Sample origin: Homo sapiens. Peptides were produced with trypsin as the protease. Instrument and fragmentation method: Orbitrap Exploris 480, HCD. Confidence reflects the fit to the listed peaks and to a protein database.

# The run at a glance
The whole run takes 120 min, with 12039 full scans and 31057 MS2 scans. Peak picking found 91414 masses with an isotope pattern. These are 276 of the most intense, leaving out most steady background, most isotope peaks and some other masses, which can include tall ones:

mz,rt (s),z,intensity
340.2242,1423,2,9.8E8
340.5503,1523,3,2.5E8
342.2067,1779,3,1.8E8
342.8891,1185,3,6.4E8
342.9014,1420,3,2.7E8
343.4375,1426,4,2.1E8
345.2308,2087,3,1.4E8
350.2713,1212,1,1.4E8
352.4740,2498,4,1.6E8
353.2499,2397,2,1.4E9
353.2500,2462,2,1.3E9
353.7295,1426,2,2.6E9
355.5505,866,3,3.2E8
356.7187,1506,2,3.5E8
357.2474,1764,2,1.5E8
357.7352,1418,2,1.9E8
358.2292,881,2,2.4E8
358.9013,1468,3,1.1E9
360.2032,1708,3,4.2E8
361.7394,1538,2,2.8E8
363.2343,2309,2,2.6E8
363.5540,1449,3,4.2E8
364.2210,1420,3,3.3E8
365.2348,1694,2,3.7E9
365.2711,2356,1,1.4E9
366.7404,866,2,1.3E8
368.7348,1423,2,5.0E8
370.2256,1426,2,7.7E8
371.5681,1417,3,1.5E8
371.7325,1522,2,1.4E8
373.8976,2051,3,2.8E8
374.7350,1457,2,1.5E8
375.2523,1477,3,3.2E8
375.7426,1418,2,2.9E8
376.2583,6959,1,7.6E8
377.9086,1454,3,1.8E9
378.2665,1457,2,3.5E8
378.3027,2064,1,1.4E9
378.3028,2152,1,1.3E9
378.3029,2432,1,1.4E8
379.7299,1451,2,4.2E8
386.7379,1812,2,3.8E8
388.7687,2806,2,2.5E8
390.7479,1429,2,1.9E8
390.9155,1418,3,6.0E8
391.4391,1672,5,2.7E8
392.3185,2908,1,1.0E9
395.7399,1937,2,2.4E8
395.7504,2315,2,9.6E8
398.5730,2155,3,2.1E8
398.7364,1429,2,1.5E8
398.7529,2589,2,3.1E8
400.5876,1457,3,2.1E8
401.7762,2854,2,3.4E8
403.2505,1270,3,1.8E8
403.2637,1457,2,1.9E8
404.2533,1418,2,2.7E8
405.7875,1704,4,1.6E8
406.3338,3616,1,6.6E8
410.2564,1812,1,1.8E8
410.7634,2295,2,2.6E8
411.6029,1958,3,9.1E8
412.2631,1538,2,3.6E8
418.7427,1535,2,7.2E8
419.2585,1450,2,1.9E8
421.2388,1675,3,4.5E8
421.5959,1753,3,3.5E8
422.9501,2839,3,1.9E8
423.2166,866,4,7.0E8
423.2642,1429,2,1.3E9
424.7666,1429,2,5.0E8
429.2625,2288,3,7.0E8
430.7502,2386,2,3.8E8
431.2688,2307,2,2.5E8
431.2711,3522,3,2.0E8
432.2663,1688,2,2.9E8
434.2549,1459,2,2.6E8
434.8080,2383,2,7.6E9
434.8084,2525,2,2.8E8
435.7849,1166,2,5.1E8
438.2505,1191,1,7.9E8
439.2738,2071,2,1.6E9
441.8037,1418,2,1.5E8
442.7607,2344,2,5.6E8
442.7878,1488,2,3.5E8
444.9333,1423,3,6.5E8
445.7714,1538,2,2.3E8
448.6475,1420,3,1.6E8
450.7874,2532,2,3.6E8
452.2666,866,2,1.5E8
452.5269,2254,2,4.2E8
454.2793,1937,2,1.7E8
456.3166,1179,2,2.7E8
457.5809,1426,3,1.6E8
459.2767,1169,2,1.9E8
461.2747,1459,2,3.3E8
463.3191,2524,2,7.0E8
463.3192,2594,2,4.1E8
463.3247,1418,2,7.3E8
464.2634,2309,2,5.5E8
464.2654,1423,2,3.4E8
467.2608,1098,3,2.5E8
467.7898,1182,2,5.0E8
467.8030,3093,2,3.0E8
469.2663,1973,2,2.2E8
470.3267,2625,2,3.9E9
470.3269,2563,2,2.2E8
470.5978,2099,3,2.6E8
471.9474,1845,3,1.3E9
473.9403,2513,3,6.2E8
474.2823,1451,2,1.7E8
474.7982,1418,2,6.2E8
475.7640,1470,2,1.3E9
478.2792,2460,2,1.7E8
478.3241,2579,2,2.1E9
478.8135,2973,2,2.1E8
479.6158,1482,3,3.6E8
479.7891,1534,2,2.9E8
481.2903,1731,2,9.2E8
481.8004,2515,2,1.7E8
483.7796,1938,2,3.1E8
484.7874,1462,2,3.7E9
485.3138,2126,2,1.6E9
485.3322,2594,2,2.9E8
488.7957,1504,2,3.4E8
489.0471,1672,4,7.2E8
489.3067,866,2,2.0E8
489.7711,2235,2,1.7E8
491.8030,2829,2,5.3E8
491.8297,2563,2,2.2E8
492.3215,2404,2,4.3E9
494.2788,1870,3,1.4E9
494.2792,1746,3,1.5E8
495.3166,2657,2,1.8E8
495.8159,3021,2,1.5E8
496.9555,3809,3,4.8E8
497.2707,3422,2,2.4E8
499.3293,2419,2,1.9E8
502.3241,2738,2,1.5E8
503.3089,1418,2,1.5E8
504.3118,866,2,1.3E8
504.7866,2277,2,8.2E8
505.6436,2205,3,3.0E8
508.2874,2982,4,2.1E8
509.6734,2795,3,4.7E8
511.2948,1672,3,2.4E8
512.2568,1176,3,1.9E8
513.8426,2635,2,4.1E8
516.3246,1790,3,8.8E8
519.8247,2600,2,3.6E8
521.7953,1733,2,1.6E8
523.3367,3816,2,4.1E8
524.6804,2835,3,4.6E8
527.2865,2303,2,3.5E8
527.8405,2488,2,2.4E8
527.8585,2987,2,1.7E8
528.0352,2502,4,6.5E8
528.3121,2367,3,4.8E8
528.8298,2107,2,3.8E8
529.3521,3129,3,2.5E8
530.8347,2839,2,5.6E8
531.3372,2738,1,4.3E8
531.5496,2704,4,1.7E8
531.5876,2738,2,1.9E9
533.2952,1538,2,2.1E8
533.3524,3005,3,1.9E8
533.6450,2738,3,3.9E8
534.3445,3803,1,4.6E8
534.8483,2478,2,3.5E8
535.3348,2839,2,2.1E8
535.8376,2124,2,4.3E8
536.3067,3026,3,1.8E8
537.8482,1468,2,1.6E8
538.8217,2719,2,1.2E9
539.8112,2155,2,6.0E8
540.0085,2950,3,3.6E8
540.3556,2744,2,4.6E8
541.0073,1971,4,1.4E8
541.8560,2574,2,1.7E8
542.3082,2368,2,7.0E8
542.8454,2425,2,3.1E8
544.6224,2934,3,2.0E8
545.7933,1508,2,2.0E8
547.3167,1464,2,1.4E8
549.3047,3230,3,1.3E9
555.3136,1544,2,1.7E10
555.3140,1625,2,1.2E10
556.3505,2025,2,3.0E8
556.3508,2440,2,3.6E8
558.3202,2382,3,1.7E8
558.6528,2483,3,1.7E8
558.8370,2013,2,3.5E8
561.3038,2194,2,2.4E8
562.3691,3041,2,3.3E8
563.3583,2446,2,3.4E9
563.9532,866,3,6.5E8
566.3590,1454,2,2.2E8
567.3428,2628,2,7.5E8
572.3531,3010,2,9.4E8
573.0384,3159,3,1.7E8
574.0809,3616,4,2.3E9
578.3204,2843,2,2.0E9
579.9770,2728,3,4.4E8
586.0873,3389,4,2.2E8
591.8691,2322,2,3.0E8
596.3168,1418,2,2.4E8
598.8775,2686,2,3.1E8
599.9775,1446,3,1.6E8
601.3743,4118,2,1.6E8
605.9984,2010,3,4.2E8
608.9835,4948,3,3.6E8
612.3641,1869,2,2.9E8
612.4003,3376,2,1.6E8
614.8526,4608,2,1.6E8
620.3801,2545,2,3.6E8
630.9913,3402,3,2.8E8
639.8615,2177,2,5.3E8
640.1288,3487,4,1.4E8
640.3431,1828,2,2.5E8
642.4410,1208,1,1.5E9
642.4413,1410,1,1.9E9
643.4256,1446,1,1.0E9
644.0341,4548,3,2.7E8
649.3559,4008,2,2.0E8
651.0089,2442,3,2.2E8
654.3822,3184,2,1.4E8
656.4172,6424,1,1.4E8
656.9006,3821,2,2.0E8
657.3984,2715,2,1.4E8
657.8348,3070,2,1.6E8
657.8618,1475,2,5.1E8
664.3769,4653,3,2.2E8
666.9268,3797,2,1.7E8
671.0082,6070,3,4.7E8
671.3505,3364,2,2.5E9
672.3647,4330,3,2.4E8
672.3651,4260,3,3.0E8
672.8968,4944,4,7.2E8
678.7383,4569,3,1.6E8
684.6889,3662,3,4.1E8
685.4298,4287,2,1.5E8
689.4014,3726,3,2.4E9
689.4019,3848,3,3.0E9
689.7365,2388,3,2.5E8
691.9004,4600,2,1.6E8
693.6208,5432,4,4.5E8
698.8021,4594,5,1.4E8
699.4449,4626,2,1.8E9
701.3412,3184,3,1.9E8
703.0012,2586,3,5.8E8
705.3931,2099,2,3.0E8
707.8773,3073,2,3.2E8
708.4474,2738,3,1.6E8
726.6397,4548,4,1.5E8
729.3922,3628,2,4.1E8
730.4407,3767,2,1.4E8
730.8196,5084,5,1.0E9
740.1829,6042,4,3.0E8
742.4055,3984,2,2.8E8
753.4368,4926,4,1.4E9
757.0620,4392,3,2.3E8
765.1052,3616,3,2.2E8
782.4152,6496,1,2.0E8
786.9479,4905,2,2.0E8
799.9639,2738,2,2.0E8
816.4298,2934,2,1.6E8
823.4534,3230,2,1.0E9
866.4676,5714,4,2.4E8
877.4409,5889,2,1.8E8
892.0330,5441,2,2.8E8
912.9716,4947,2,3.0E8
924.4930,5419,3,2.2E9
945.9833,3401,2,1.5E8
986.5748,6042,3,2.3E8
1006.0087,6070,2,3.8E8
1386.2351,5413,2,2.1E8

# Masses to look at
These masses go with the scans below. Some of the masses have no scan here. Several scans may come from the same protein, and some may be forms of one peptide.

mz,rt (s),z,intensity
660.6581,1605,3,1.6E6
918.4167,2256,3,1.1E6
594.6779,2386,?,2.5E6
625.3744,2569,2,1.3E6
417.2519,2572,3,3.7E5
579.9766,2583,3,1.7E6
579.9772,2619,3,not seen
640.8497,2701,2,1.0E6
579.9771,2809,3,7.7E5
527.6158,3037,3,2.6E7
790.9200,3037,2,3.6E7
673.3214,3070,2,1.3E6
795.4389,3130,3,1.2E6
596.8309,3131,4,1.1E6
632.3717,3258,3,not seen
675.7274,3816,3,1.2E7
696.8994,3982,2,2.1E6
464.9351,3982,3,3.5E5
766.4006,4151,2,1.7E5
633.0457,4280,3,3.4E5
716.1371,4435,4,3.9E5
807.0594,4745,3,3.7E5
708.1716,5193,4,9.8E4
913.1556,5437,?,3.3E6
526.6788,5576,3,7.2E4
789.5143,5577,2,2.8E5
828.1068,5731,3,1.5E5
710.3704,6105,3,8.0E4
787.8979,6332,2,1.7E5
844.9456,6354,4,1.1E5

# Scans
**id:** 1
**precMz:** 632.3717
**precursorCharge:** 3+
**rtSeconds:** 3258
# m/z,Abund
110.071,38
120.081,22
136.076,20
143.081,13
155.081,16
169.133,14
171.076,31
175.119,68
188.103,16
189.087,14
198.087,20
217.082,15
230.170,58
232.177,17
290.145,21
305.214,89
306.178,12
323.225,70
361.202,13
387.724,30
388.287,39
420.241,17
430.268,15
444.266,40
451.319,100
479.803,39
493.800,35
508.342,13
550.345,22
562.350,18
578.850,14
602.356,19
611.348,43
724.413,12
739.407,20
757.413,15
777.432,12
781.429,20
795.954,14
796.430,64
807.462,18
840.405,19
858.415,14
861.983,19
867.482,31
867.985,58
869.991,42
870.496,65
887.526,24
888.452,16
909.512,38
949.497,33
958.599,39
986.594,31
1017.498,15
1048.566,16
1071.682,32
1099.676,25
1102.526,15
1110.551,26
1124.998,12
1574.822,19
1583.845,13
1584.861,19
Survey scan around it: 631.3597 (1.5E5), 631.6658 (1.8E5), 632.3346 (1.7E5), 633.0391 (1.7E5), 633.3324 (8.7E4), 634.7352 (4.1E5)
Best hit: [+304.2071]-RPSEIVIGQC[+57.0215]K[+304.2071] - near certain
Fragment assignments: {"whole tag": 305.214, "y2(2+)": 306.178, "b4(2+)": 387.724, "b5(2+)": 444.266, "y1": 451.319, "b6(2+)": 493.800, "b7(2+)": 550.345, "b8(2+)": 578.850, "y2": 611.348, "y3": 739.407, "b4-NH3": 757.413, "y4": 796.430, "b5-NH3": 870.496, "b5": 887.526, "y5": 909.512, "a6": 958.599, "b6": 986.594, "a7": 1071.682, "b7": 1099.676}

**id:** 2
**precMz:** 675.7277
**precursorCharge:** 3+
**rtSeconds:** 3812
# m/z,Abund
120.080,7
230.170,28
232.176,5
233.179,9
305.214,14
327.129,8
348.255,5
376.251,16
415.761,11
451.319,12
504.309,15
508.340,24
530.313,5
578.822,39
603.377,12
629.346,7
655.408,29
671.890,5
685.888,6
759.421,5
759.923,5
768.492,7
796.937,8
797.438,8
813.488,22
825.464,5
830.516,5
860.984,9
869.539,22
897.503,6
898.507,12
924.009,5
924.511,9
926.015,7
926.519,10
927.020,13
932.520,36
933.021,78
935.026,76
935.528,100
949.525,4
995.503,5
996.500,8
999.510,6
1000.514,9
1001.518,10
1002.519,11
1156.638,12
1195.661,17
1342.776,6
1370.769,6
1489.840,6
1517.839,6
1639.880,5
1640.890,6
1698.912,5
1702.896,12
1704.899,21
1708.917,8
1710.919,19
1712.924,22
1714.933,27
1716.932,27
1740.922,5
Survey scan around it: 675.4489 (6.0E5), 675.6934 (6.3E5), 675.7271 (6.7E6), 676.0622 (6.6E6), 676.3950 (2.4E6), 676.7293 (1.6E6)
Best hit: [+304.2071]-AQVARPGGDTIFGK[+304.2071] - near certain
Fragment assignments: {"imm F": 120.080, "whole tag": 305.214, "internal PGGD": 327.129, "a1": 348.255, "b1": 376.251, "b5(2+)": 415.761, "y1": 451.319, "b2": 504.309, "y2": 508.340, "b9(2+)": 578.822, "b3": 603.377, "b10(2+)": 629.346, "y3": 655.408, "b11(2+)": 685.888, "b12(2+)": 759.421, "b12(2+) M+1": 759.923, "y4": 768.492, "b5-NH3": 813.488, "y13(2+)": 825.464, "b5": 830.516, "y5": 869.539, "b9": 1156.638, "y9": 1195.661, "a11": 1342.776, "b11": 1370.769, "a12": 1489.840, "b12": 1517.839}

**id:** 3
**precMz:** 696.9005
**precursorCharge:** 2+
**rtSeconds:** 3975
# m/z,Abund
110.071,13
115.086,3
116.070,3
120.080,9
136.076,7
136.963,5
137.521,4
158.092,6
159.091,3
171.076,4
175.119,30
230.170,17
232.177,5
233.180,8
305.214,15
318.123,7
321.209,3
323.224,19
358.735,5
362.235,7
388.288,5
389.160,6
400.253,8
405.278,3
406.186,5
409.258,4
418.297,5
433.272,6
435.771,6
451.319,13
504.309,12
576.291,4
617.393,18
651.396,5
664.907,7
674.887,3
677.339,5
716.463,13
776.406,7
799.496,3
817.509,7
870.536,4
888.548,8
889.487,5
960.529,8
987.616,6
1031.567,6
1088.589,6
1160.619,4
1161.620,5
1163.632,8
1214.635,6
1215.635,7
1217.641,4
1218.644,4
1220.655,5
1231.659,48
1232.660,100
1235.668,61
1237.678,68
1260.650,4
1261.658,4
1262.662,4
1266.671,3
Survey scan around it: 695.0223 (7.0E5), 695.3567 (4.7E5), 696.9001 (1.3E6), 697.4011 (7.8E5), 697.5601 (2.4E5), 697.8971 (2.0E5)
Best hit: [+304.2071]-GAALVTAVAC[+57.0215]R - near certain
Fragment assignments: {"y1-NH3": 158.092, "y1": 175.119, "whole tag": 305.214, "y2-NH3": 318.123, "b1": 362.235, "y3-NH3": 389.160, "a2": 405.278, "y3": 406.186, "b2": 433.272, "b3": 504.309, "y5": 576.291, "b4": 617.393, "y6": 677.339, "b5": 716.463, "y7": 776.406, "b6-H2O": 799.496, "b6": 817.509, "b7-H2O": 870.536, "b7": 888.548, "y8": 889.487, "y9": 960.529, "b8": 987.616, "y10": 1031.567}

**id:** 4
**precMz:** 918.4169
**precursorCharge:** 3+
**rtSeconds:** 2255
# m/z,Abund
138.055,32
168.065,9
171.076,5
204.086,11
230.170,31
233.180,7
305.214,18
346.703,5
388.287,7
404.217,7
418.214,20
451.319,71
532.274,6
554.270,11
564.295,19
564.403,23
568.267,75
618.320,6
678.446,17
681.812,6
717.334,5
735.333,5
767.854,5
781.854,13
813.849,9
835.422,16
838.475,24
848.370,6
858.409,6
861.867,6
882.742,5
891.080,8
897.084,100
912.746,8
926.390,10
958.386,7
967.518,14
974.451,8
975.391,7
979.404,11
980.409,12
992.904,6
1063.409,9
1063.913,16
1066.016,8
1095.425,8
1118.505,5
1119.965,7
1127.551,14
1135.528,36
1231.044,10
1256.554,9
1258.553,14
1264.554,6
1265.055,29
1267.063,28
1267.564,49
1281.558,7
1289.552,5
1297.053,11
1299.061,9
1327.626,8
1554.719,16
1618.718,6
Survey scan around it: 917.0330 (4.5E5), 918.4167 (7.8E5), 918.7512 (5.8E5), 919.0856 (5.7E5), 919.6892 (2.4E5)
Best hit: [+304.2071]-GSDRDGGADGM[+15.9949]SAEC[+57.0215]EC[+57.0215]NIK[+304.2071] - near certain
Fragment assignments: {"whole tag": 305.214, "b5(2+)": 418.214, "y1": 451.319, "b3": 564.295, "y2": 564.403, "b9(2+)": 568.267, "y3": 678.446, "b14(2+)": 813.849, "b5": 835.422, "y4": 838.475, "parent-CH4SO(3+)": 897.084, "parent-NH3(3+)": 912.746, "b16(2+)": 958.386, "y5": 967.518, "b18(2+)": 1095.425, "b9-NH3": 1118.505, "y6": 1127.551, "b9": 1135.528, "y8": 1327.626, "y11-CH4SO": 1554.719, "y11": 1618.718}

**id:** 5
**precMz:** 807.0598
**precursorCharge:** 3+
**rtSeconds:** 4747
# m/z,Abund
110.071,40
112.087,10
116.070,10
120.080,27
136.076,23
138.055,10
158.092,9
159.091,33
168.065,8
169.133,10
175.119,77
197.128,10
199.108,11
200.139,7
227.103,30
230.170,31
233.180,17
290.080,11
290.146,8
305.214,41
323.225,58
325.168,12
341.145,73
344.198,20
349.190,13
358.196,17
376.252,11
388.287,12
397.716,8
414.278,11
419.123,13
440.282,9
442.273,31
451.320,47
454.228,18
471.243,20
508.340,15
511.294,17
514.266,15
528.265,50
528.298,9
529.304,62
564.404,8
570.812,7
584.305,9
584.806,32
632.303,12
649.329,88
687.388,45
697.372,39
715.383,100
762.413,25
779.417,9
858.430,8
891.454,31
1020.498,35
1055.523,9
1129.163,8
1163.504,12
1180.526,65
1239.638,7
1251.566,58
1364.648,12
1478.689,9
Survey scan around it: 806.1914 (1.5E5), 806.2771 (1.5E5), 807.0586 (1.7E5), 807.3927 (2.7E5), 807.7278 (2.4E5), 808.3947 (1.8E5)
Best hit: [+304.2071]-HSWPENLAC[+57.0215]EELPVYDR - near certain
Fragment assignments: {"imm H": 110.071, "imm R-NH3": 112.087, "imm Y": 136.076, "y1-NH3": 158.092, "imm W": 159.091, "internal PV-CO": 169.133, "y1": 175.119, "internal PV": 197.128, "internal PE-CO": 199.108, "internal PE": 227.103, "internal C[+57.0215]E": 290.080, "y2": 290.146, "whole tag": 305.214, "y5(2+)": 325.168, "internal PEN": 341.145, "b3-H2O(2+)": 349.190, "b3(2+)": 358.196, "b4-H2O(2+)": 397.716, "a1": 414.278, "internal C[+57.0215]EE": 419.123, "b1": 442.273, "internal PENL": 454.228, "b5(2+)": 471.243, "b2-H2O": 511.294, "b6(2+)": 528.265, "b2": 529.304, "b7(2+)": 584.806, "y5-NH3": 632.303, "y5": 649.329, "a3": 687.388, "b3-H2O": 697.372, "b3": 715.383, "y6": 762.413, "y7": 891.454, "y8": 1020.498, "b6": 1055.523, "y9-NH3": 1163.504, "y9": 1180.526, "b8": 1239.638, "y10": 1251.566, "y11": 1364.648, "y12": 1478.689}

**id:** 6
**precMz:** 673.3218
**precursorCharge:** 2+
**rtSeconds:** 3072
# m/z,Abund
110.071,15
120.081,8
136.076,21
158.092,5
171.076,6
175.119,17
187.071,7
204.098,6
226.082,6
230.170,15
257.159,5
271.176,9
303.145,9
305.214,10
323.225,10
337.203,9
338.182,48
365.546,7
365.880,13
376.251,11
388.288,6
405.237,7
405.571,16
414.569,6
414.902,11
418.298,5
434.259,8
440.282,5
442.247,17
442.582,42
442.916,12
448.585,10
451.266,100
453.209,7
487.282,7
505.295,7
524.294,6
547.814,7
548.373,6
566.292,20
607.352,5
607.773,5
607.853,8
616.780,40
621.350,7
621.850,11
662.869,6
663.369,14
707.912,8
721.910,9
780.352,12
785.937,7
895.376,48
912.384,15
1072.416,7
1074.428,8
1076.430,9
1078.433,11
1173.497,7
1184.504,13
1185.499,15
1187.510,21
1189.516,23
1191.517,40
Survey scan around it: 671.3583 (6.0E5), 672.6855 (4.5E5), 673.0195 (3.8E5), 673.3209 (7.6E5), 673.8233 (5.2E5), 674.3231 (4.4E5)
Best hit: [+304.2071]-EAC[+57.0215]DDYRL - very likely
Fragment assignments: {"imm Y": 136.076, "y2-NH3": 271.176, "whole tag": 305.214, "b1": 434.259, "y3": 451.266, "b2-H2O": 487.282, "b2": 505.295, "y4": 566.292, "b7(2+)": 607.773, "b4": 780.352, "b5": 895.376, "y7": 912.384}

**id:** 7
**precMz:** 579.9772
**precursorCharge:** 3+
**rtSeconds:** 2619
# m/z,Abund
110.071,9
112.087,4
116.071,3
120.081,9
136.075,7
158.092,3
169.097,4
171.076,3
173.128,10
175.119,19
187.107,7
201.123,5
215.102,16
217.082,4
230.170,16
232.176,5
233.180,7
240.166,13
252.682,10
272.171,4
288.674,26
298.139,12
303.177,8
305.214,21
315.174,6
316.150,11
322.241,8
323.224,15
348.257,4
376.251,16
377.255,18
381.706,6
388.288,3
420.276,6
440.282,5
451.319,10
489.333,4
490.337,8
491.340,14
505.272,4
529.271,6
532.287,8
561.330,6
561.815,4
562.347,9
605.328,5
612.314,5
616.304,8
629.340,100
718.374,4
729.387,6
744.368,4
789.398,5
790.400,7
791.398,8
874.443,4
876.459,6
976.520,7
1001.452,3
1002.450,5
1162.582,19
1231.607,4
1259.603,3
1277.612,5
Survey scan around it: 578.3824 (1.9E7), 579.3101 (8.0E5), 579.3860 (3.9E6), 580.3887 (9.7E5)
Best hit: [+304.2071]-RN[+0.9840]ANTFISPQ[+0.9840]QR - very likely
Fragment assignments: {"imm R-NH3": 112.087, "imm F": 120.081, "y1-NH3": 158.092, "y1": 175.119, "b2(2+)": 288.674, "y2": 303.177, "whole tag": 305.214, "b6(2+)": 505.272, "y4": 529.271, "b7(2+)": 561.815, "b8(2+)": 605.328, "y5": 616.304, "b10(2+)": 718.374, "y6": 729.387, "y7": 876.459, "y10": 1162.582, "y11-H2O": 1259.603, "y11": 1277.612}

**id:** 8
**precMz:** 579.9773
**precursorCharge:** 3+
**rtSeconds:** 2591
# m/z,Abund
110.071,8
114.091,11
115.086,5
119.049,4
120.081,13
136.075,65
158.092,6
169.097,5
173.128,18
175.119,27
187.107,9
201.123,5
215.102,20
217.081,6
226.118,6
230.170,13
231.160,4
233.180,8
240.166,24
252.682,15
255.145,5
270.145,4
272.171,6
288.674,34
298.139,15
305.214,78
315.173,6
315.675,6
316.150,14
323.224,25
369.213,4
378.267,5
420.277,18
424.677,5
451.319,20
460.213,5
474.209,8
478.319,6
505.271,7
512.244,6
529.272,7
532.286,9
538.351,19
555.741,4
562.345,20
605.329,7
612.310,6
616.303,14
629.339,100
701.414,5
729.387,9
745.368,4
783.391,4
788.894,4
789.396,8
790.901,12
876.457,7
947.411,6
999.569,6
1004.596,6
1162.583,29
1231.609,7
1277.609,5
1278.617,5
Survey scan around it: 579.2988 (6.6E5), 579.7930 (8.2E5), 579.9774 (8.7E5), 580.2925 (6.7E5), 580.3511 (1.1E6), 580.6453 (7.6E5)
The same precursor as scan 7 and at about the same time. A modification may sit on another residue here, which would move the fragments between the two sites. Recurring here: that scan's b8(2+), y1, y4, y5, y6, y7, y10 and y11.
Best hit: [+304.2071]-RN[+0.9840]ANTFISPQQ[+0.9840]R - likely; or [+304.2071]-RN[+0.9840]ANTFISPQ[+0.9840]QR - long shot
Fragment assignments (first sequence): {"imm F": 120.081, "y1-NH3": 158.092, "y1": 175.119, "b1(2+)": 231.160, "b2(2+)": 288.674, "whole tag": 305.214, "b6(2+)": 505.271, "y4-NH3": 512.244, "y4": 529.272, "b8(2+)": 605.329, "y5": 616.303, "y6": 729.387, "y7": 876.457, "y10": 1162.583, "y11": 1277.609, "y11 M+1": 1278.617}

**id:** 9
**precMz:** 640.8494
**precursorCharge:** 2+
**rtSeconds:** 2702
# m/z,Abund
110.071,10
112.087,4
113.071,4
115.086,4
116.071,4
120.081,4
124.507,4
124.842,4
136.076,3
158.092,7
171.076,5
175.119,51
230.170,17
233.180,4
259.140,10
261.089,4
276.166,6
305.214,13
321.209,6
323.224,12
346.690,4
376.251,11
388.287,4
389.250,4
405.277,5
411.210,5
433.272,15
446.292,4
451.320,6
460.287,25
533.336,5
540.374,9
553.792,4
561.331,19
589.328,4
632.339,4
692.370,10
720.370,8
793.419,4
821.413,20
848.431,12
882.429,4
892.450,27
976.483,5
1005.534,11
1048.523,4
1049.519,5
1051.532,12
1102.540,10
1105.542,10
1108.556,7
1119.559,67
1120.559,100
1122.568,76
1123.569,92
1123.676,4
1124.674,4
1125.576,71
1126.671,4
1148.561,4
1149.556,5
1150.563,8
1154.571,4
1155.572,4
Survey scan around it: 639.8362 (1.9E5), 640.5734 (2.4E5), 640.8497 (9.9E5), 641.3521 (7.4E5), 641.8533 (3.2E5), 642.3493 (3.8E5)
Best hit: [+304.2071]-QQMEALTR - near certain
Fragment assignments: {"imm R-NH3": 112.087, "y1-NH3": 158.092, "y1": 175.119, "y2-NH3": 259.140, "y2": 276.166, "whole tag": 305.214, "y3": 389.250, "a1": 405.277, "b1": 433.272, "y4": 460.287, "a2": 533.336, "b2": 561.331, "y5": 589.328, "parent-NH3(2+)": 632.339, "b3": 692.370, "y6": 720.370, "a4": 793.419, "b4": 821.413, "y7": 848.431, "b5": 892.450, "b6": 1005.534}

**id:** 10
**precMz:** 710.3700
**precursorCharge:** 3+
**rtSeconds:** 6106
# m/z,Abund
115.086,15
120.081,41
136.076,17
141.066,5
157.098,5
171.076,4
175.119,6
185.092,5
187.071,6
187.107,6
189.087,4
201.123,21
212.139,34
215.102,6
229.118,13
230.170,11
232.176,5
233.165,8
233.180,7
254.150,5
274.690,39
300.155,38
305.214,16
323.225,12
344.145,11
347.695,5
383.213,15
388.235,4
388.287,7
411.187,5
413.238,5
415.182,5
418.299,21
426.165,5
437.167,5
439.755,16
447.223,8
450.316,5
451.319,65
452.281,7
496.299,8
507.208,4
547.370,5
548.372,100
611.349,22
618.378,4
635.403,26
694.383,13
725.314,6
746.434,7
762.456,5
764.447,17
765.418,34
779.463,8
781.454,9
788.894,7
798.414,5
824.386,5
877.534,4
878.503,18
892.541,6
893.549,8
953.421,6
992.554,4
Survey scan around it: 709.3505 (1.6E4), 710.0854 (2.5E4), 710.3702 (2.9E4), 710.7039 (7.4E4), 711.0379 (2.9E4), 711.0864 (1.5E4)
Best hit: ADLFYDVEALDLESPK[+304.2071] - near certain
Fragment assignments: {"imm F": 120.081, "imm Y": 136.076, "internal SP-CO": 157.098, "internal SP": 185.092, "b2": 187.071, "internal DV-CO": 187.107, "internal DL-CO": 201.123, "internal DV": 215.102, "internal DL": 229.118, "y2(2+)": 274.690, "b3": 300.155, "whole tag": 305.214, "internal DVE": 344.145, "internal VEAL": 413.238, "internal DVEA": 415.182, "internal FYD": 426.165, "b4": 447.223, "y1": 451.319, "internal YDVE": 507.208, "y2": 548.372, "y3-NH3": 618.378, "y3": 635.403, "y10-NH3(2+)": 694.383, "b6": 725.314, "y4-H2O": 746.434, "y4": 764.447, "b7": 824.386, "y5": 877.534, "b8": 953.421, "y6": 992.554}

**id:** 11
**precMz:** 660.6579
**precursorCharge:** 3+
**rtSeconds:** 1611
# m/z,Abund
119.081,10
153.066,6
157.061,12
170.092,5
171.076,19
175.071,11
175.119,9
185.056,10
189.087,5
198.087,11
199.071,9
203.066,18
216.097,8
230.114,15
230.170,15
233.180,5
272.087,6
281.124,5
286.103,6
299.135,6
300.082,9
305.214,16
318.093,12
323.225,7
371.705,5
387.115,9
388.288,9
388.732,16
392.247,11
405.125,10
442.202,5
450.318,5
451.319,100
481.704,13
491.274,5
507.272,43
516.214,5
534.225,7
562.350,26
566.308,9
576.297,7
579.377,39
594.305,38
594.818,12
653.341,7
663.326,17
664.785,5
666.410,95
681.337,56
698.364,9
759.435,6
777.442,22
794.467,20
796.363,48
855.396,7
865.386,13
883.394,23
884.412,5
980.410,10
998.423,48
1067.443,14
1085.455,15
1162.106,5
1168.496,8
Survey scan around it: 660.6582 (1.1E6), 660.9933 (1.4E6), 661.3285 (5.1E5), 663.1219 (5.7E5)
Best hit: [+304.2071]-SDSSN[+0.9840]SDSTQSQK[+304.2071] - near certain
Fragment assignments: {"internal SS-H2O": 157.061, "internal ST-H2O": 171.076, "internal SS": 175.071, "internal DS-H2O": 185.056, "internal ST": 189.087, "internal QS-H2O": 198.087, "internal DS": 203.066, "internal QS": 216.097, "internal TQ": 230.114, "internal N[+0.9840]SD-H2O": 300.082, "whole tag": 305.214, "internal N[+0.9840]SD": 318.093, "y4-H2O(2+)": 388.732, "b1": 392.247, "internal DSSN[+0.9840]": 405.125, "y1": 451.319, "b2": 507.272, "y2-NH3": 562.350, "a3": 566.308, "b3-H2O": 576.297, "y2": 579.377, "b3": 594.305, "a4": 653.341, "b4-H2O": 663.326, "y3": 666.410, "b4": 681.337, "y4-NH3": 777.442, "y4": 794.467, "b5": 796.363, "a6": 855.396, "b6-H2O": 865.386, "b6": 883.394, "b7-H2O": 980.410, "b7": 998.423, "b8-H2O": 1067.443, "b8": 1085.455, "b9-H2O": 1168.496}

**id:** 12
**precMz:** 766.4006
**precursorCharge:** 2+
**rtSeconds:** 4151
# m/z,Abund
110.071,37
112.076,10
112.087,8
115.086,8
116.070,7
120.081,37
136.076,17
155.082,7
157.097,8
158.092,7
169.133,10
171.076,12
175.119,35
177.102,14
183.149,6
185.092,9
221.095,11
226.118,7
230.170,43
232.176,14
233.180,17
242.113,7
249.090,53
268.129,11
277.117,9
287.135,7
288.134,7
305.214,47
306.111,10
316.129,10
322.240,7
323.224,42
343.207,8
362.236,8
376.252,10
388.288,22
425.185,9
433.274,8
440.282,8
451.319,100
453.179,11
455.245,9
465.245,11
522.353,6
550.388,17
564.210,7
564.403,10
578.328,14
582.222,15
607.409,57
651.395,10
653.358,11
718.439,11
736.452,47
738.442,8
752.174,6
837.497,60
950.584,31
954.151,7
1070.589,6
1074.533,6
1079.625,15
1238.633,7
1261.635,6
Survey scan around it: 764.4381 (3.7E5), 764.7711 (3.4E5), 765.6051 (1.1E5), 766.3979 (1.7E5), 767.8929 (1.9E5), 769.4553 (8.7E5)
Best hit: M[+15.9949]TGFELTEGVK[+304.2071] - near certain
Fragment assignments: {"imm F": 120.081, "internal GV": 157.097, "b2-CH4SO": 185.092, "a2": 221.095, "b3-CH4SO": 242.113, "b2": 249.090, "internal FE": 277.117, "whole tag": 305.214, "b3": 306.111, "a4": 425.185, "y1": 451.319, "b4": 453.179, "y2": 550.388, "b5-H2O": 564.210, "b5": 582.222, "y3": 607.409, "y4-H2O": 718.439, "y4": 736.452, "y5": 837.497, "y6": 950.584, "y7": 1079.625}

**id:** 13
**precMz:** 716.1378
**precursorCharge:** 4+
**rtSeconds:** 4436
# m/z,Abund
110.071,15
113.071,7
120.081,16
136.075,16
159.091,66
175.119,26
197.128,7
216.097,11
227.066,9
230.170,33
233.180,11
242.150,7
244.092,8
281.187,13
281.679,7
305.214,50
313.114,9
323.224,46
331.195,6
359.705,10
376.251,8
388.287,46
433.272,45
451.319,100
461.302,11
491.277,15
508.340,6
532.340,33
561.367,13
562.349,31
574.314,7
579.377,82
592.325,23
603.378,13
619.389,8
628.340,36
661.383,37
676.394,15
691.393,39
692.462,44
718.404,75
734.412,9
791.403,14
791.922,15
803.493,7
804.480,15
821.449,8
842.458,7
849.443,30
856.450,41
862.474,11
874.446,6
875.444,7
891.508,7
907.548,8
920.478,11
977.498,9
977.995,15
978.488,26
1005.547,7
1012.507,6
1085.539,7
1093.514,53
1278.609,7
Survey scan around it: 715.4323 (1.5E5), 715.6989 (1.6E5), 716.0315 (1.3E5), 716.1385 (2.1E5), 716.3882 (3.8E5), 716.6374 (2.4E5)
Best hit: [+304.2071]-QVEGMEDWK[+304.2071]QDSQLQK[+304.2071] - near certain
Fragment assignments: {"imm W": 159.091, "internal SQ": 216.097, "internal QL": 242.150, "internal QD": 244.092, "y2-NH3(2+)": 281.679, "whole tag": 305.214, "b1": 433.272, "y1": 451.319, "b2": 532.340, "y2-H2O": 561.367, "y2-NH3": 562.349, "y2": 579.377, "internal WK[+304.2071]": 619.389, "b3": 661.383, "internal K[+304.2071]QD": 676.394, "y3": 692.462, "b4": 718.404, "internal DWK[+304.2071]": 734.412, "y4-NH3": 803.493, "a5": 821.449, "b5": 849.443, "b9(2+)": 856.450, "internal DWK[+304.2071]Q": 862.474, "y5": 907.548, "b10(2+)": 920.478, "b11(2+)": 977.995, "b6": 978.488, "y6-NH3": 1005.547, "b12-H2O(2+)": 1012.507, "b13(2+)": 1085.539, "b7": 1093.514}

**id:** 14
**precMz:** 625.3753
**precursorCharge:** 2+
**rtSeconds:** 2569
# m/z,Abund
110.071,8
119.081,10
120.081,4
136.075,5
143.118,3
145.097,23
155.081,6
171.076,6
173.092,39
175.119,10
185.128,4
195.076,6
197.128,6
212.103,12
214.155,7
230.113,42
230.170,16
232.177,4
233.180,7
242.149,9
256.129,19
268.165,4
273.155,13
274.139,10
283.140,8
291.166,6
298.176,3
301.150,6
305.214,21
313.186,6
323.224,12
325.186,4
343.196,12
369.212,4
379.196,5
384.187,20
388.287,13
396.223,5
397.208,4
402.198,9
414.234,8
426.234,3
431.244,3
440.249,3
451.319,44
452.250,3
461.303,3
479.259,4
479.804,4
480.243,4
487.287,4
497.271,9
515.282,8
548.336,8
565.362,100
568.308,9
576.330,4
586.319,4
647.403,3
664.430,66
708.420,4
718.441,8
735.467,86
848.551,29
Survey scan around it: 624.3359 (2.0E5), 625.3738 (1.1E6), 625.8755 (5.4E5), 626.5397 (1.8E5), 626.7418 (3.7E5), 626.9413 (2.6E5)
Best hit: TATQLAVNK[+304.2071] - near certain
Fragment assignments: {"a2": 145.097, "b2-H2O": 155.081, "b2": 173.092, "internal LA": 185.128, "internal TQ-H2O": 212.103, "internal QL-CO": 214.155, "internal TQ": 230.113, "internal QL": 242.149, "b3-H2O": 256.129, "b3": 274.139, "internal ATQ-H2O": 283.140, "internal ATQ": 301.150, "whole tag": 305.214, "internal QLA": 313.186, "internal TQL-H2O": 325.186, "internal TQL": 343.196, "b4-H2O": 384.187, "b4": 402.198, "internal ATQL": 414.234, "y1": 451.319, "a5": 487.287, "b5-H2O": 497.271, "b5": 515.282, "y2-NH3": 548.336, "y2": 565.362, "b6-H2O": 568.308, "b6": 586.319, "y3-NH3": 647.403, "y3": 664.430, "y4-NH3": 718.441, "y4": 735.467, "y5": 848.551}

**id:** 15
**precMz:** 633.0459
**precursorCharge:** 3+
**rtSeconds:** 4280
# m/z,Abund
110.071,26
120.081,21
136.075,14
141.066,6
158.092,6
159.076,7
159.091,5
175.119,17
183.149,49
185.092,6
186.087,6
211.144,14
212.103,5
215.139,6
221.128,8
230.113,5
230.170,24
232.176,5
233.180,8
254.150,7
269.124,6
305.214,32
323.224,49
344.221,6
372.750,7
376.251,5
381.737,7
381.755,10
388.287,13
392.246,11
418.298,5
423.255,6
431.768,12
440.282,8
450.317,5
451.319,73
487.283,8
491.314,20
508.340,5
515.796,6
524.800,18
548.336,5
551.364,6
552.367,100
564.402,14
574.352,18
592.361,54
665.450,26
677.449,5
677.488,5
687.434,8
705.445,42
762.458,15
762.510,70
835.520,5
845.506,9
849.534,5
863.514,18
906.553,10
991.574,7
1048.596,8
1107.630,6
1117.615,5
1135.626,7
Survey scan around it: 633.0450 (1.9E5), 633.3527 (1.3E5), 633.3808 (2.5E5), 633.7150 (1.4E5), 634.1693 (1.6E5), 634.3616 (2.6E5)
Best hit: [+304.2071]-SVTLGTQGSPITK[+304.2071] - near certain
Fragment assignments: {"internal GT-H2O": 141.066, "internal QG-CO": 158.092, "internal GT": 159.076, "internal PI-CO": 183.149, "internal SP": 185.092, "internal QG": 186.087, "internal PI": 211.144, "internal TQ-H2O": 212.103, "internal TL": 215.139, "internal TQ": 230.113, "whole tag": 305.214, "y4-H2O(2+)": 372.750, "y4(2+)": 381.755, "b1": 392.246, "y1": 451.319, "b2": 491.314, "y2": 552.367, "b3-H2O": 574.352, "b3": 592.361, "y3": 665.450, "a4": 677.449, "b4-H2O": 687.434, "b4": 705.445, "y4": 762.510, "a6": 835.520, "b6-H2O": 845.506, "y5": 849.534, "b6": 863.514, "y6": 906.553, "b7": 991.574, "b8": 1048.596, "a9": 1107.630, "b9-H2O": 1117.615, "b9": 1135.626}

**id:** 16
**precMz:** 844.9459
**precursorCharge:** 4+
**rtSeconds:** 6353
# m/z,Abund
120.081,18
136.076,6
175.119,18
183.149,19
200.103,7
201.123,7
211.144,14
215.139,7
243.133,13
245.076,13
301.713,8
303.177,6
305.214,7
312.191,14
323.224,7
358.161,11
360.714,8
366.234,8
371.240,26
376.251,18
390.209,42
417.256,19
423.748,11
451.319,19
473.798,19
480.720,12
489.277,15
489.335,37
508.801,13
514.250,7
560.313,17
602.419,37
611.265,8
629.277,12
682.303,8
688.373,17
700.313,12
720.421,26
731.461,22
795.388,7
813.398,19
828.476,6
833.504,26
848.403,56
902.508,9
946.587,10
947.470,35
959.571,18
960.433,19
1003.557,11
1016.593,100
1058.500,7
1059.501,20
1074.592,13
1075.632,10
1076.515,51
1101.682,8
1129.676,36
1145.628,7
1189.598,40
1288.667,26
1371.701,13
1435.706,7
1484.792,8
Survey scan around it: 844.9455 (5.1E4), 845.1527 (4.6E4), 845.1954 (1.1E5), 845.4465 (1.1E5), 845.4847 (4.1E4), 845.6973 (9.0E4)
Best hit: [+304.2071]-AILEDLGLPLTSDDALM[+15.9949]VLEVC[+57.0215]QAVSQR - near certain
Fragment assignments: {"y1": 175.119, "internal LP-CO": 183.149, "internal QA": 200.103, "internal LP": 211.144, "internal LT": 215.139, "internal LE": 243.133, "internal ED": 245.076, "y2": 303.177, "whole tag": 305.214, "internal PLT": 312.191, "internal LED": 358.161, "b1": 376.251, "y3": 390.209, "y4": 489.277, "b2": 489.335, "internal PLTSD": 514.250, "y5": 560.313, "b3": 602.419, "internal PLTSDD": 629.277, "y6": 688.373, "b4": 731.461, "b5-H2O": 828.476, "y7": 848.403, "y8": 947.470, "b6": 959.571, "b7": 1016.593, "y9-H2O": 1058.500, "y9": 1076.515, "a8": 1101.682, "b8": 1129.676, "y10": 1189.598, "y11": 1288.667, "y12-CH4SO": 1371.701, "y12": 1435.706, "y13-CH4SO": 1484.792}

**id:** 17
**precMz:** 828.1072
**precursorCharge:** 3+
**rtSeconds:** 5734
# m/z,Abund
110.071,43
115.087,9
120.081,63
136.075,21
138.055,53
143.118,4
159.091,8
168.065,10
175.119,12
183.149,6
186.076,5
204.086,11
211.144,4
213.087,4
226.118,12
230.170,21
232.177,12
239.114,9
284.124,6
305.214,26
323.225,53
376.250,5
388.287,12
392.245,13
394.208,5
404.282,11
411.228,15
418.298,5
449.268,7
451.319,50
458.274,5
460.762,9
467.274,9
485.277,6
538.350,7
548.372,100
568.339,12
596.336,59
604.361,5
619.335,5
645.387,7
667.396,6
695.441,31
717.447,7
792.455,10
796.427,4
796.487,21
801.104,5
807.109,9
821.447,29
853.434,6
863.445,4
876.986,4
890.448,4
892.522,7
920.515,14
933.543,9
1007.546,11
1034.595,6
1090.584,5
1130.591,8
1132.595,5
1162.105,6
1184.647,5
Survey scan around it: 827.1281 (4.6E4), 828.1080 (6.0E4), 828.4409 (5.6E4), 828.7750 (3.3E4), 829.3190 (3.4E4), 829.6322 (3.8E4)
Best hit: [+304.2071]-SGFPQVSM[+15.9949]FFTHTFPK[+304.2071] - near certain
Fragment assignments: {"imm H": 110.071, "imm F": 120.081, "internal PQ": 226.118, "internal TH": 239.114, "whole tag": 305.214, "b1": 392.245, "b2": 449.268, "y1": 451.319, "y5-H2O(2+)": 458.274, "y5(2+)": 467.274, "y2": 548.372, "a3": 568.339, "b3": 596.336, "y3": 695.441, "y4": 796.487, "b5": 821.447, "a6": 892.522, "b6": 920.515, "y5": 933.543, "b7": 1007.546, "y6": 1034.595, "b8-CH4SO": 1090.584}

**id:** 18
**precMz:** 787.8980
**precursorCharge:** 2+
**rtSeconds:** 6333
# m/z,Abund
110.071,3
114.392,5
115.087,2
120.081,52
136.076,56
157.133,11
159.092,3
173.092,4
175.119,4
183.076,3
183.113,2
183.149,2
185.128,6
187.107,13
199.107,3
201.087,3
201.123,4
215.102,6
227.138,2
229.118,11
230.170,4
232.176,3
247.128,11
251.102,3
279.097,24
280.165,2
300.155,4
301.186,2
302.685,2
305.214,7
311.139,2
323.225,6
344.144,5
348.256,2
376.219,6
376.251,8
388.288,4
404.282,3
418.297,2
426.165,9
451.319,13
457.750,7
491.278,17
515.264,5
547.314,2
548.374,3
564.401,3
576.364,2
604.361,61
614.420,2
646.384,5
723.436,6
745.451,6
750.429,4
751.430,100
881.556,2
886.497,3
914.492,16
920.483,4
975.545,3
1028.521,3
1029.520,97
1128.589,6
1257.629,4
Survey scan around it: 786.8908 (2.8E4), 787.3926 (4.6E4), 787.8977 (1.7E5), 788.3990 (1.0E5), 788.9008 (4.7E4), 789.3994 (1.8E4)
Best hit: [+304.2071]-ADLFYDVEALD - near certain
Fragment assignments: {"imm F": 120.081, "imm Y": 136.076, "internal AL-CO": 157.133, "internal EA-CO": 173.092, "internal EA-H2O": 183.076, "internal AL": 185.128, "internal DV-CO": 187.107, "internal EA": 201.087, "internal DV": 215.102, "y2-H2O": 229.118, "y2": 247.128, "internal YD-CO": 251.102, "internal YD": 279.097, "y3-H2O": 300.155, "whole tag": 305.214, "internal FY": 311.139, "internal DVE": 344.144, "a1": 348.256, "b1": 376.251, "internal FYD": 426.165, "b2": 491.278, "a3": 576.364, "b3": 604.361, "a4": 723.436, "b4": 751.430, "a5": 886.497, "b5": 914.492, "b6": 1029.520, "b7": 1128.589, "b8": 1257.629}

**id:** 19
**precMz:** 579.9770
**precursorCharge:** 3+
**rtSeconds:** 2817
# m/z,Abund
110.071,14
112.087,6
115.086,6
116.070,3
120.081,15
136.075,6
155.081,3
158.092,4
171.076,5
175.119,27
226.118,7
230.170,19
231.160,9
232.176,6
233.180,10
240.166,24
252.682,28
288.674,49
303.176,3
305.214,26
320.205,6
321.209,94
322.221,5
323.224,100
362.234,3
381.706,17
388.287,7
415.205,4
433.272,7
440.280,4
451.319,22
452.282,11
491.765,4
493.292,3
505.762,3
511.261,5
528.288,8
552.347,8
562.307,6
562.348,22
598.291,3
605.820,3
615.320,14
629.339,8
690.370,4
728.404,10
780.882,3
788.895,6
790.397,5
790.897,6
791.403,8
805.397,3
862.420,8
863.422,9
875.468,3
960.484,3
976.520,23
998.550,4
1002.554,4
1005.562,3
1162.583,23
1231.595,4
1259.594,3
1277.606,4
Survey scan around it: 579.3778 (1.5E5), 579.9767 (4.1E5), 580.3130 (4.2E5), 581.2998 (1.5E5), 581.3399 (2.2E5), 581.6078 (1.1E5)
The same precursor as scan 7, but 3 min later. A modification may sit on another residue here, which would move the fragments between the two sites. The peaks in common include scan 7's b2(2+), y1, y2, y10 and y11.
Best hit: [+304.2071]-RN[+0.9840]AN[+0.9840]TFISPQQR - near certain
Fragment assignments: {"imm R-NH3": 112.087, "imm F": 120.081, "y1-NH3": 158.092, "y1": 175.119, "b1(2+)": 231.160, "b2(2+)": 288.674, "y2": 303.176, "whole tag": 305.214, "b4(2+)": 381.706, "b6(2+)": 505.762, "y4-NH3": 511.261, "y4": 528.288, "b7(2+)": 562.307, "y5-NH3": 598.291, "b8(2+)": 605.820, "y5": 615.320, "y6": 728.404, "y7": 875.468, "y8": 976.520, "y10": 1162.583, "y11-H2O": 1259.594, "y11": 1277.606}

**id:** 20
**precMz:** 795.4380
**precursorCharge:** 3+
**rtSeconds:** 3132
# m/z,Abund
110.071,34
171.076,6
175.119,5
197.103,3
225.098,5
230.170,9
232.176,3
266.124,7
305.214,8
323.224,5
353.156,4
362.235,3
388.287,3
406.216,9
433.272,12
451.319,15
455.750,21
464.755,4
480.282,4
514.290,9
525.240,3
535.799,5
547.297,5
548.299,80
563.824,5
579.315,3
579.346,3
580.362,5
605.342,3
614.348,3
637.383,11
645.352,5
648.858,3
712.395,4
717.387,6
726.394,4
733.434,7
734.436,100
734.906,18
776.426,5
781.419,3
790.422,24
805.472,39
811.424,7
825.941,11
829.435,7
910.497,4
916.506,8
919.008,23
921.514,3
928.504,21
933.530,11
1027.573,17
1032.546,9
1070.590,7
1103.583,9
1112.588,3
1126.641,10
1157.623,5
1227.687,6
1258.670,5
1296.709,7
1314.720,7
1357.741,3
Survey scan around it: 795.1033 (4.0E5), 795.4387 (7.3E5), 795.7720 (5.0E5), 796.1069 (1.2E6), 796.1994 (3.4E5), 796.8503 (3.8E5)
Best hit: [+304.2071]-QDPPSVVVTSHQAPGEK[+304.2071] - near certain
Fragment assignments: {"imm H": 110.071, "internal SH-CO": 197.103, "internal SH": 225.098, "internal HQ": 266.124, "whole tag": 305.214, "internal SHQ": 353.156, "b1": 433.272, "y1": 451.319, "internal PPSVV": 480.282, "y7(2+)": 535.799, "b2": 548.299, "y8(2+)": 579.315, "internal PPSVVV": 579.346, "y2": 580.362, "y3": 637.383, "b3": 645.352, "b11-H2O(2+)": 717.387, "b11(2+)": 726.394, "y4": 734.436, "b12-H2O(2+)": 781.419, "b12(2+)": 790.422, "y5": 805.472, "b5-H2O": 811.424, "b13(2+)": 825.941, "b5": 829.435, "b6-H2O": 910.497, "y6-NH3": 916.506, "y15(2+)": 919.008, "b6": 928.504, "y6": 933.530, "b7": 1027.573, "y7": 1070.590, "b8": 1126.641, "y8": 1157.623, "b9": 1227.687, "y9": 1258.670, "b10-H2O": 1296.709, "b10": 1314.720, "y10": 1357.741}

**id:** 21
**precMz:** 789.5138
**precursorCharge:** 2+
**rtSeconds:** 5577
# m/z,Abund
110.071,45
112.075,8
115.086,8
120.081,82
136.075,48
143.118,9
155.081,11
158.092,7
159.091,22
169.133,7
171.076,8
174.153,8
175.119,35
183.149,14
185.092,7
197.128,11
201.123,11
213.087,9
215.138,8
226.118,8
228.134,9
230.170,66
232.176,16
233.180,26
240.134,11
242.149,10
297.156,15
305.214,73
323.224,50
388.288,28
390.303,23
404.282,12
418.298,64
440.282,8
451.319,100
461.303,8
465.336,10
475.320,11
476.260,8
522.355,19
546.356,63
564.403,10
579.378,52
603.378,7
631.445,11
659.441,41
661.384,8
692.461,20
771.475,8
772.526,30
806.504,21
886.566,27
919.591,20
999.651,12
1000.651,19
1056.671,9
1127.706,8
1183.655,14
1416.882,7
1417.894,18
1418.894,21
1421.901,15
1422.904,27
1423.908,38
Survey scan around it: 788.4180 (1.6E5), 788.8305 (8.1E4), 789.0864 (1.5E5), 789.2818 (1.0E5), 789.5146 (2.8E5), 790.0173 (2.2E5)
Best hit: [+304.2071]-LQILNLGAK[+304.2071] - near certain
Fragment assignments: {"internal LGA": 242.149, "whole tag": 305.214, "a1": 390.303, "b1": 418.298, "y1": 451.319, "y2": 522.355, "b2": 546.356, "y3": 579.378, "a3": 631.445, "b3": 659.441, "y4": 692.461, "b4": 772.526, "y5": 806.504, "b5": 886.566, "y6": 919.591, "b6": 999.651, "b7": 1056.671, "b8": 1127.706}

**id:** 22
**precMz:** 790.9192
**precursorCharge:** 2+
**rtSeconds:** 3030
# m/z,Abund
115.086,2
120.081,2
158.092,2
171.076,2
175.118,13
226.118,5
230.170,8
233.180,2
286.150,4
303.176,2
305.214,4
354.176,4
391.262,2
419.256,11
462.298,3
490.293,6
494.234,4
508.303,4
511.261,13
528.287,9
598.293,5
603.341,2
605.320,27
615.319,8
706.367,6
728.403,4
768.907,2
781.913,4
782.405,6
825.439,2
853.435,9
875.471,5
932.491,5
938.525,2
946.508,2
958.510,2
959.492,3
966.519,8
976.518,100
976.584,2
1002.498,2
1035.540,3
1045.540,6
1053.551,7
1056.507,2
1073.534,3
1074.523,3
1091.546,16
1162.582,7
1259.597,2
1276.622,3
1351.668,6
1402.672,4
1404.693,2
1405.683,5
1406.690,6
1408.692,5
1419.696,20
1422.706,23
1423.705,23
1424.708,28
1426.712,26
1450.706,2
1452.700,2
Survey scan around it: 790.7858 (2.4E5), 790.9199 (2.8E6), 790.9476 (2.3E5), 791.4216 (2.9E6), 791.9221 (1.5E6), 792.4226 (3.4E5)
Compared with scan 19, the neutral mass is about 157.09 Da lighter. Recurring here: scan 19's y1, y2, y4, y5, y6, y7, y8 and y10.
Best hit: [+304.2071]-NAN[+0.9840]TFISPQQR - near certain
Fragment assignments: {"imm F": 120.081, "y1-NH3": 158.092, "y1": 175.118, "internal PQ": 226.118, "y2-NH3": 286.150, "y2": 303.176, "whole tag": 305.214, "internal PQQ": 354.176, "a1": 391.262, "b1": 419.256, "a2": 462.298, "b2": 490.293, "y4-NH3": 511.261, "y4": 528.287, "y5-NH3": 598.293, "b3": 605.320, "y5": 615.319, "b4": 706.367, "y6": 728.403, "parent-H2O(2+)": 781.913, "parent-NH3(2+)": 782.405, "a5": 825.439, "b5": 853.435, "y7": 875.471, "a6": 938.525, "y8-H2O": 958.510, "y8-NH3": 959.492, "b6": 966.519, "y8": 976.518, "b7-H2O": 1035.540, "b7": 1053.551, "y9-H2O": 1073.534, "y9-NH3": 1074.523, "y9": 1091.546, "y10": 1162.582}

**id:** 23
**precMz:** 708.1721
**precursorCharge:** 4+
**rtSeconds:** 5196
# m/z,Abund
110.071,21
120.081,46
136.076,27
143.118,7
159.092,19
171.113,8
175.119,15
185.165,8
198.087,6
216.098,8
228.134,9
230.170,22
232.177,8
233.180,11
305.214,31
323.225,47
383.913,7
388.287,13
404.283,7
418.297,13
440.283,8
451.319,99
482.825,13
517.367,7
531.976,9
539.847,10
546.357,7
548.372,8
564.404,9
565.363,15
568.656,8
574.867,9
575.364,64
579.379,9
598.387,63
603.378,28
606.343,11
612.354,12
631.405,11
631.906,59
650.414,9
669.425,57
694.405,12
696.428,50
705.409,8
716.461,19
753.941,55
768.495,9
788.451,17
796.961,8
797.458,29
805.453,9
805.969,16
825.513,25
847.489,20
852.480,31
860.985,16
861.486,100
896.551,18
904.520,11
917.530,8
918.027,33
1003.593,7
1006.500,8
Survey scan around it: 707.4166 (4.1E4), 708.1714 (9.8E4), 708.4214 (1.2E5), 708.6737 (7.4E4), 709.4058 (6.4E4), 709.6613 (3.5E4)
Best hit: [+304.2071]-K[+304.2071]VQGGALEDSQLVAGVAFK[+304.2071] - near certain
Fragment assignments: {"imm F": 120.081, "internal VA-CO": 143.118, "internal VA": 171.113, "internal SQ-H2O": 198.087, "internal SQ": 216.098, "internal VQ": 228.134, "whole tag": 305.214, "y1": 451.319, "b3(2+)": 482.825, "b5(2+)": 539.847, "b6(2+)": 575.364, "y2": 598.387, "b7(2+)": 631.906, "y3": 669.425, "b8(2+)": 696.428, "b9(2+)": 753.941, "y4": 768.495, "b10-H2O(2+)": 788.451, "b10(2+)": 797.458, "y5": 825.513, "b11-H2O(2+)": 852.480, "b11(2+)": 861.486, "y6": 896.551, "b12(2+)": 918.027}

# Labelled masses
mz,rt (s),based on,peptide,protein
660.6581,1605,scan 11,[+304.2071]-SDSSN[+0.9840]SDSTQSQK[+304.2071],FRZB
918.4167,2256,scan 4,[+304.2071]-GSDRDGGADGM[+15.9949]SAEC[+57.0215]EC[+57.0215]NIK[+304.2071],"DSG1, a contaminant"
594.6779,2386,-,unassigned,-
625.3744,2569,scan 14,TATQLAVNK[+304.2071],CCT7
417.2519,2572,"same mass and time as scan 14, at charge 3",TATQLAVNK[+304.2071],CCT7
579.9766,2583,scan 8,[+304.2071]-RN[+0.9840]ANTFISPQQ[+0.9840]R (site uncertain),MGP
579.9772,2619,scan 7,[+304.2071]-RN[+0.9840]ANTFISPQ[+0.9840]QR,MGP
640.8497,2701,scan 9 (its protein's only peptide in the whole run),[+304.2071]-QQMEALTR,CLEC11A (rests on one peptide)
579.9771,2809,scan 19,[+304.2071]-RN[+0.9840]AN[+0.9840]TFISPQQR,MGP
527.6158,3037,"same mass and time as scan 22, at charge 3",[+304.2071]-NAN[+0.9840]TFISPQQR,MGP
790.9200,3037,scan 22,[+304.2071]-NAN[+0.9840]TFISPQQR,MGP
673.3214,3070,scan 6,[+304.2071]-EAC[+57.0215]DDYRL,MGP
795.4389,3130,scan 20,[+304.2071]-QDPPSVVVTSHQAPGEK[+304.2071],AZGP1
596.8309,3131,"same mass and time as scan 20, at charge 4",[+304.2071]-QDPPSVVVTSHQAPGEK[+304.2071],AZGP1
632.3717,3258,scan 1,[+304.2071]-RPSEIVIGQC[+57.0215]K[+304.2071],HRG
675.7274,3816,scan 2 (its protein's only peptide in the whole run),[+304.2071]-AQVARPGGDTIFGK[+304.2071],HINT1 (rests on one peptide)
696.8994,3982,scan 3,[+304.2071]-GAALVTAVAC[+57.0215]R,HK3
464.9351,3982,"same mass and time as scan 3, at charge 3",[+304.2071]-GAALVTAVAC[+57.0215]R,HK3
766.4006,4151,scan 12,M[+15.9949]TGFELTEGVK[+304.2071],"DSG1, a contaminant"
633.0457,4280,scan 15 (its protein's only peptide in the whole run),[+304.2071]-SVTLGTQGSPITK[+304.2071],ARHGEF17 (rests on one peptide)
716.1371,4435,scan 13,[+304.2071]-QVEGMEDWK[+304.2071]QDSQLQK[+304.2071],AZGP1
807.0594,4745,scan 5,[+304.2071]-HSWPENLAC[+57.0215]EELPVYDR,FRZB
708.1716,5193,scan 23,[+304.2071]-K[+304.2071]VQGGALEDSQLVAGVAFK[+304.2071],CCT7
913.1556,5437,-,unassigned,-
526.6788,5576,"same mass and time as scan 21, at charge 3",[+304.2071]-LQILNLGAK[+304.2071],AP3B1
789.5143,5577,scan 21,[+304.2071]-LQILNLGAK[+304.2071],AP3B1
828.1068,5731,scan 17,[+304.2071]-SGFPQVSM[+15.9949]FFTHTFPK[+304.2071],HRG
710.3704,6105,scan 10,ADLFYDVEALDLESPK[+304.2071],HRG
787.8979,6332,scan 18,[+304.2071]-ADLFYDVEALD,HRG
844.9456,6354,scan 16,[+304.2071]-AILEDLGLPLTSDDALM[+15.9949]VLEVC[+57.0215]QAVSQR,HK3

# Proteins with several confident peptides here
- Scans 1, 10, 17 and 18: 4 peptides of Histidine-rich glycoprotein (HRG, P04196). These scans cover residues 96-106, 220-235 and 510-525 of its 525 residues.
- Scans 3 and 16: 2 peptides of Hexokinase-3 (HK3, P52790). These scans cover residues 808-835 and 906-916 of its 923 residues.
- Scans 4 and 12: 2 peptides of Desmoglein-1 (DSG1, Q02413), a common contaminant. These scans cover residues 239-258 and 651-661 of its 1049 residues.
- Scans 5 and 11: 2 peptides of Secreted frizzled-related protein 3 (FRZB, Q92765). These scans cover residues 128-144 and 301-313 of its 325 residues.
- Scans 6, 7, 8, 19 and 22: 3 peptides of Matrix Gla protein (MGP, P08493). These scans cover residues 38-49 and 71-78 of its 103 residues.
- Scans 13 and 20: 2 peptides of Zinc-alpha-2-glycoprotein (AZGP1, P25311). These scans cover residues 76-91 and 204-220 of its 298 residues.
- Scans 14 and 23: 2 peptides of T-complex protein 1 subunit eta (CCT7, Q99832). These scans cover residues 127-135 and 199-217 of its 543 residues.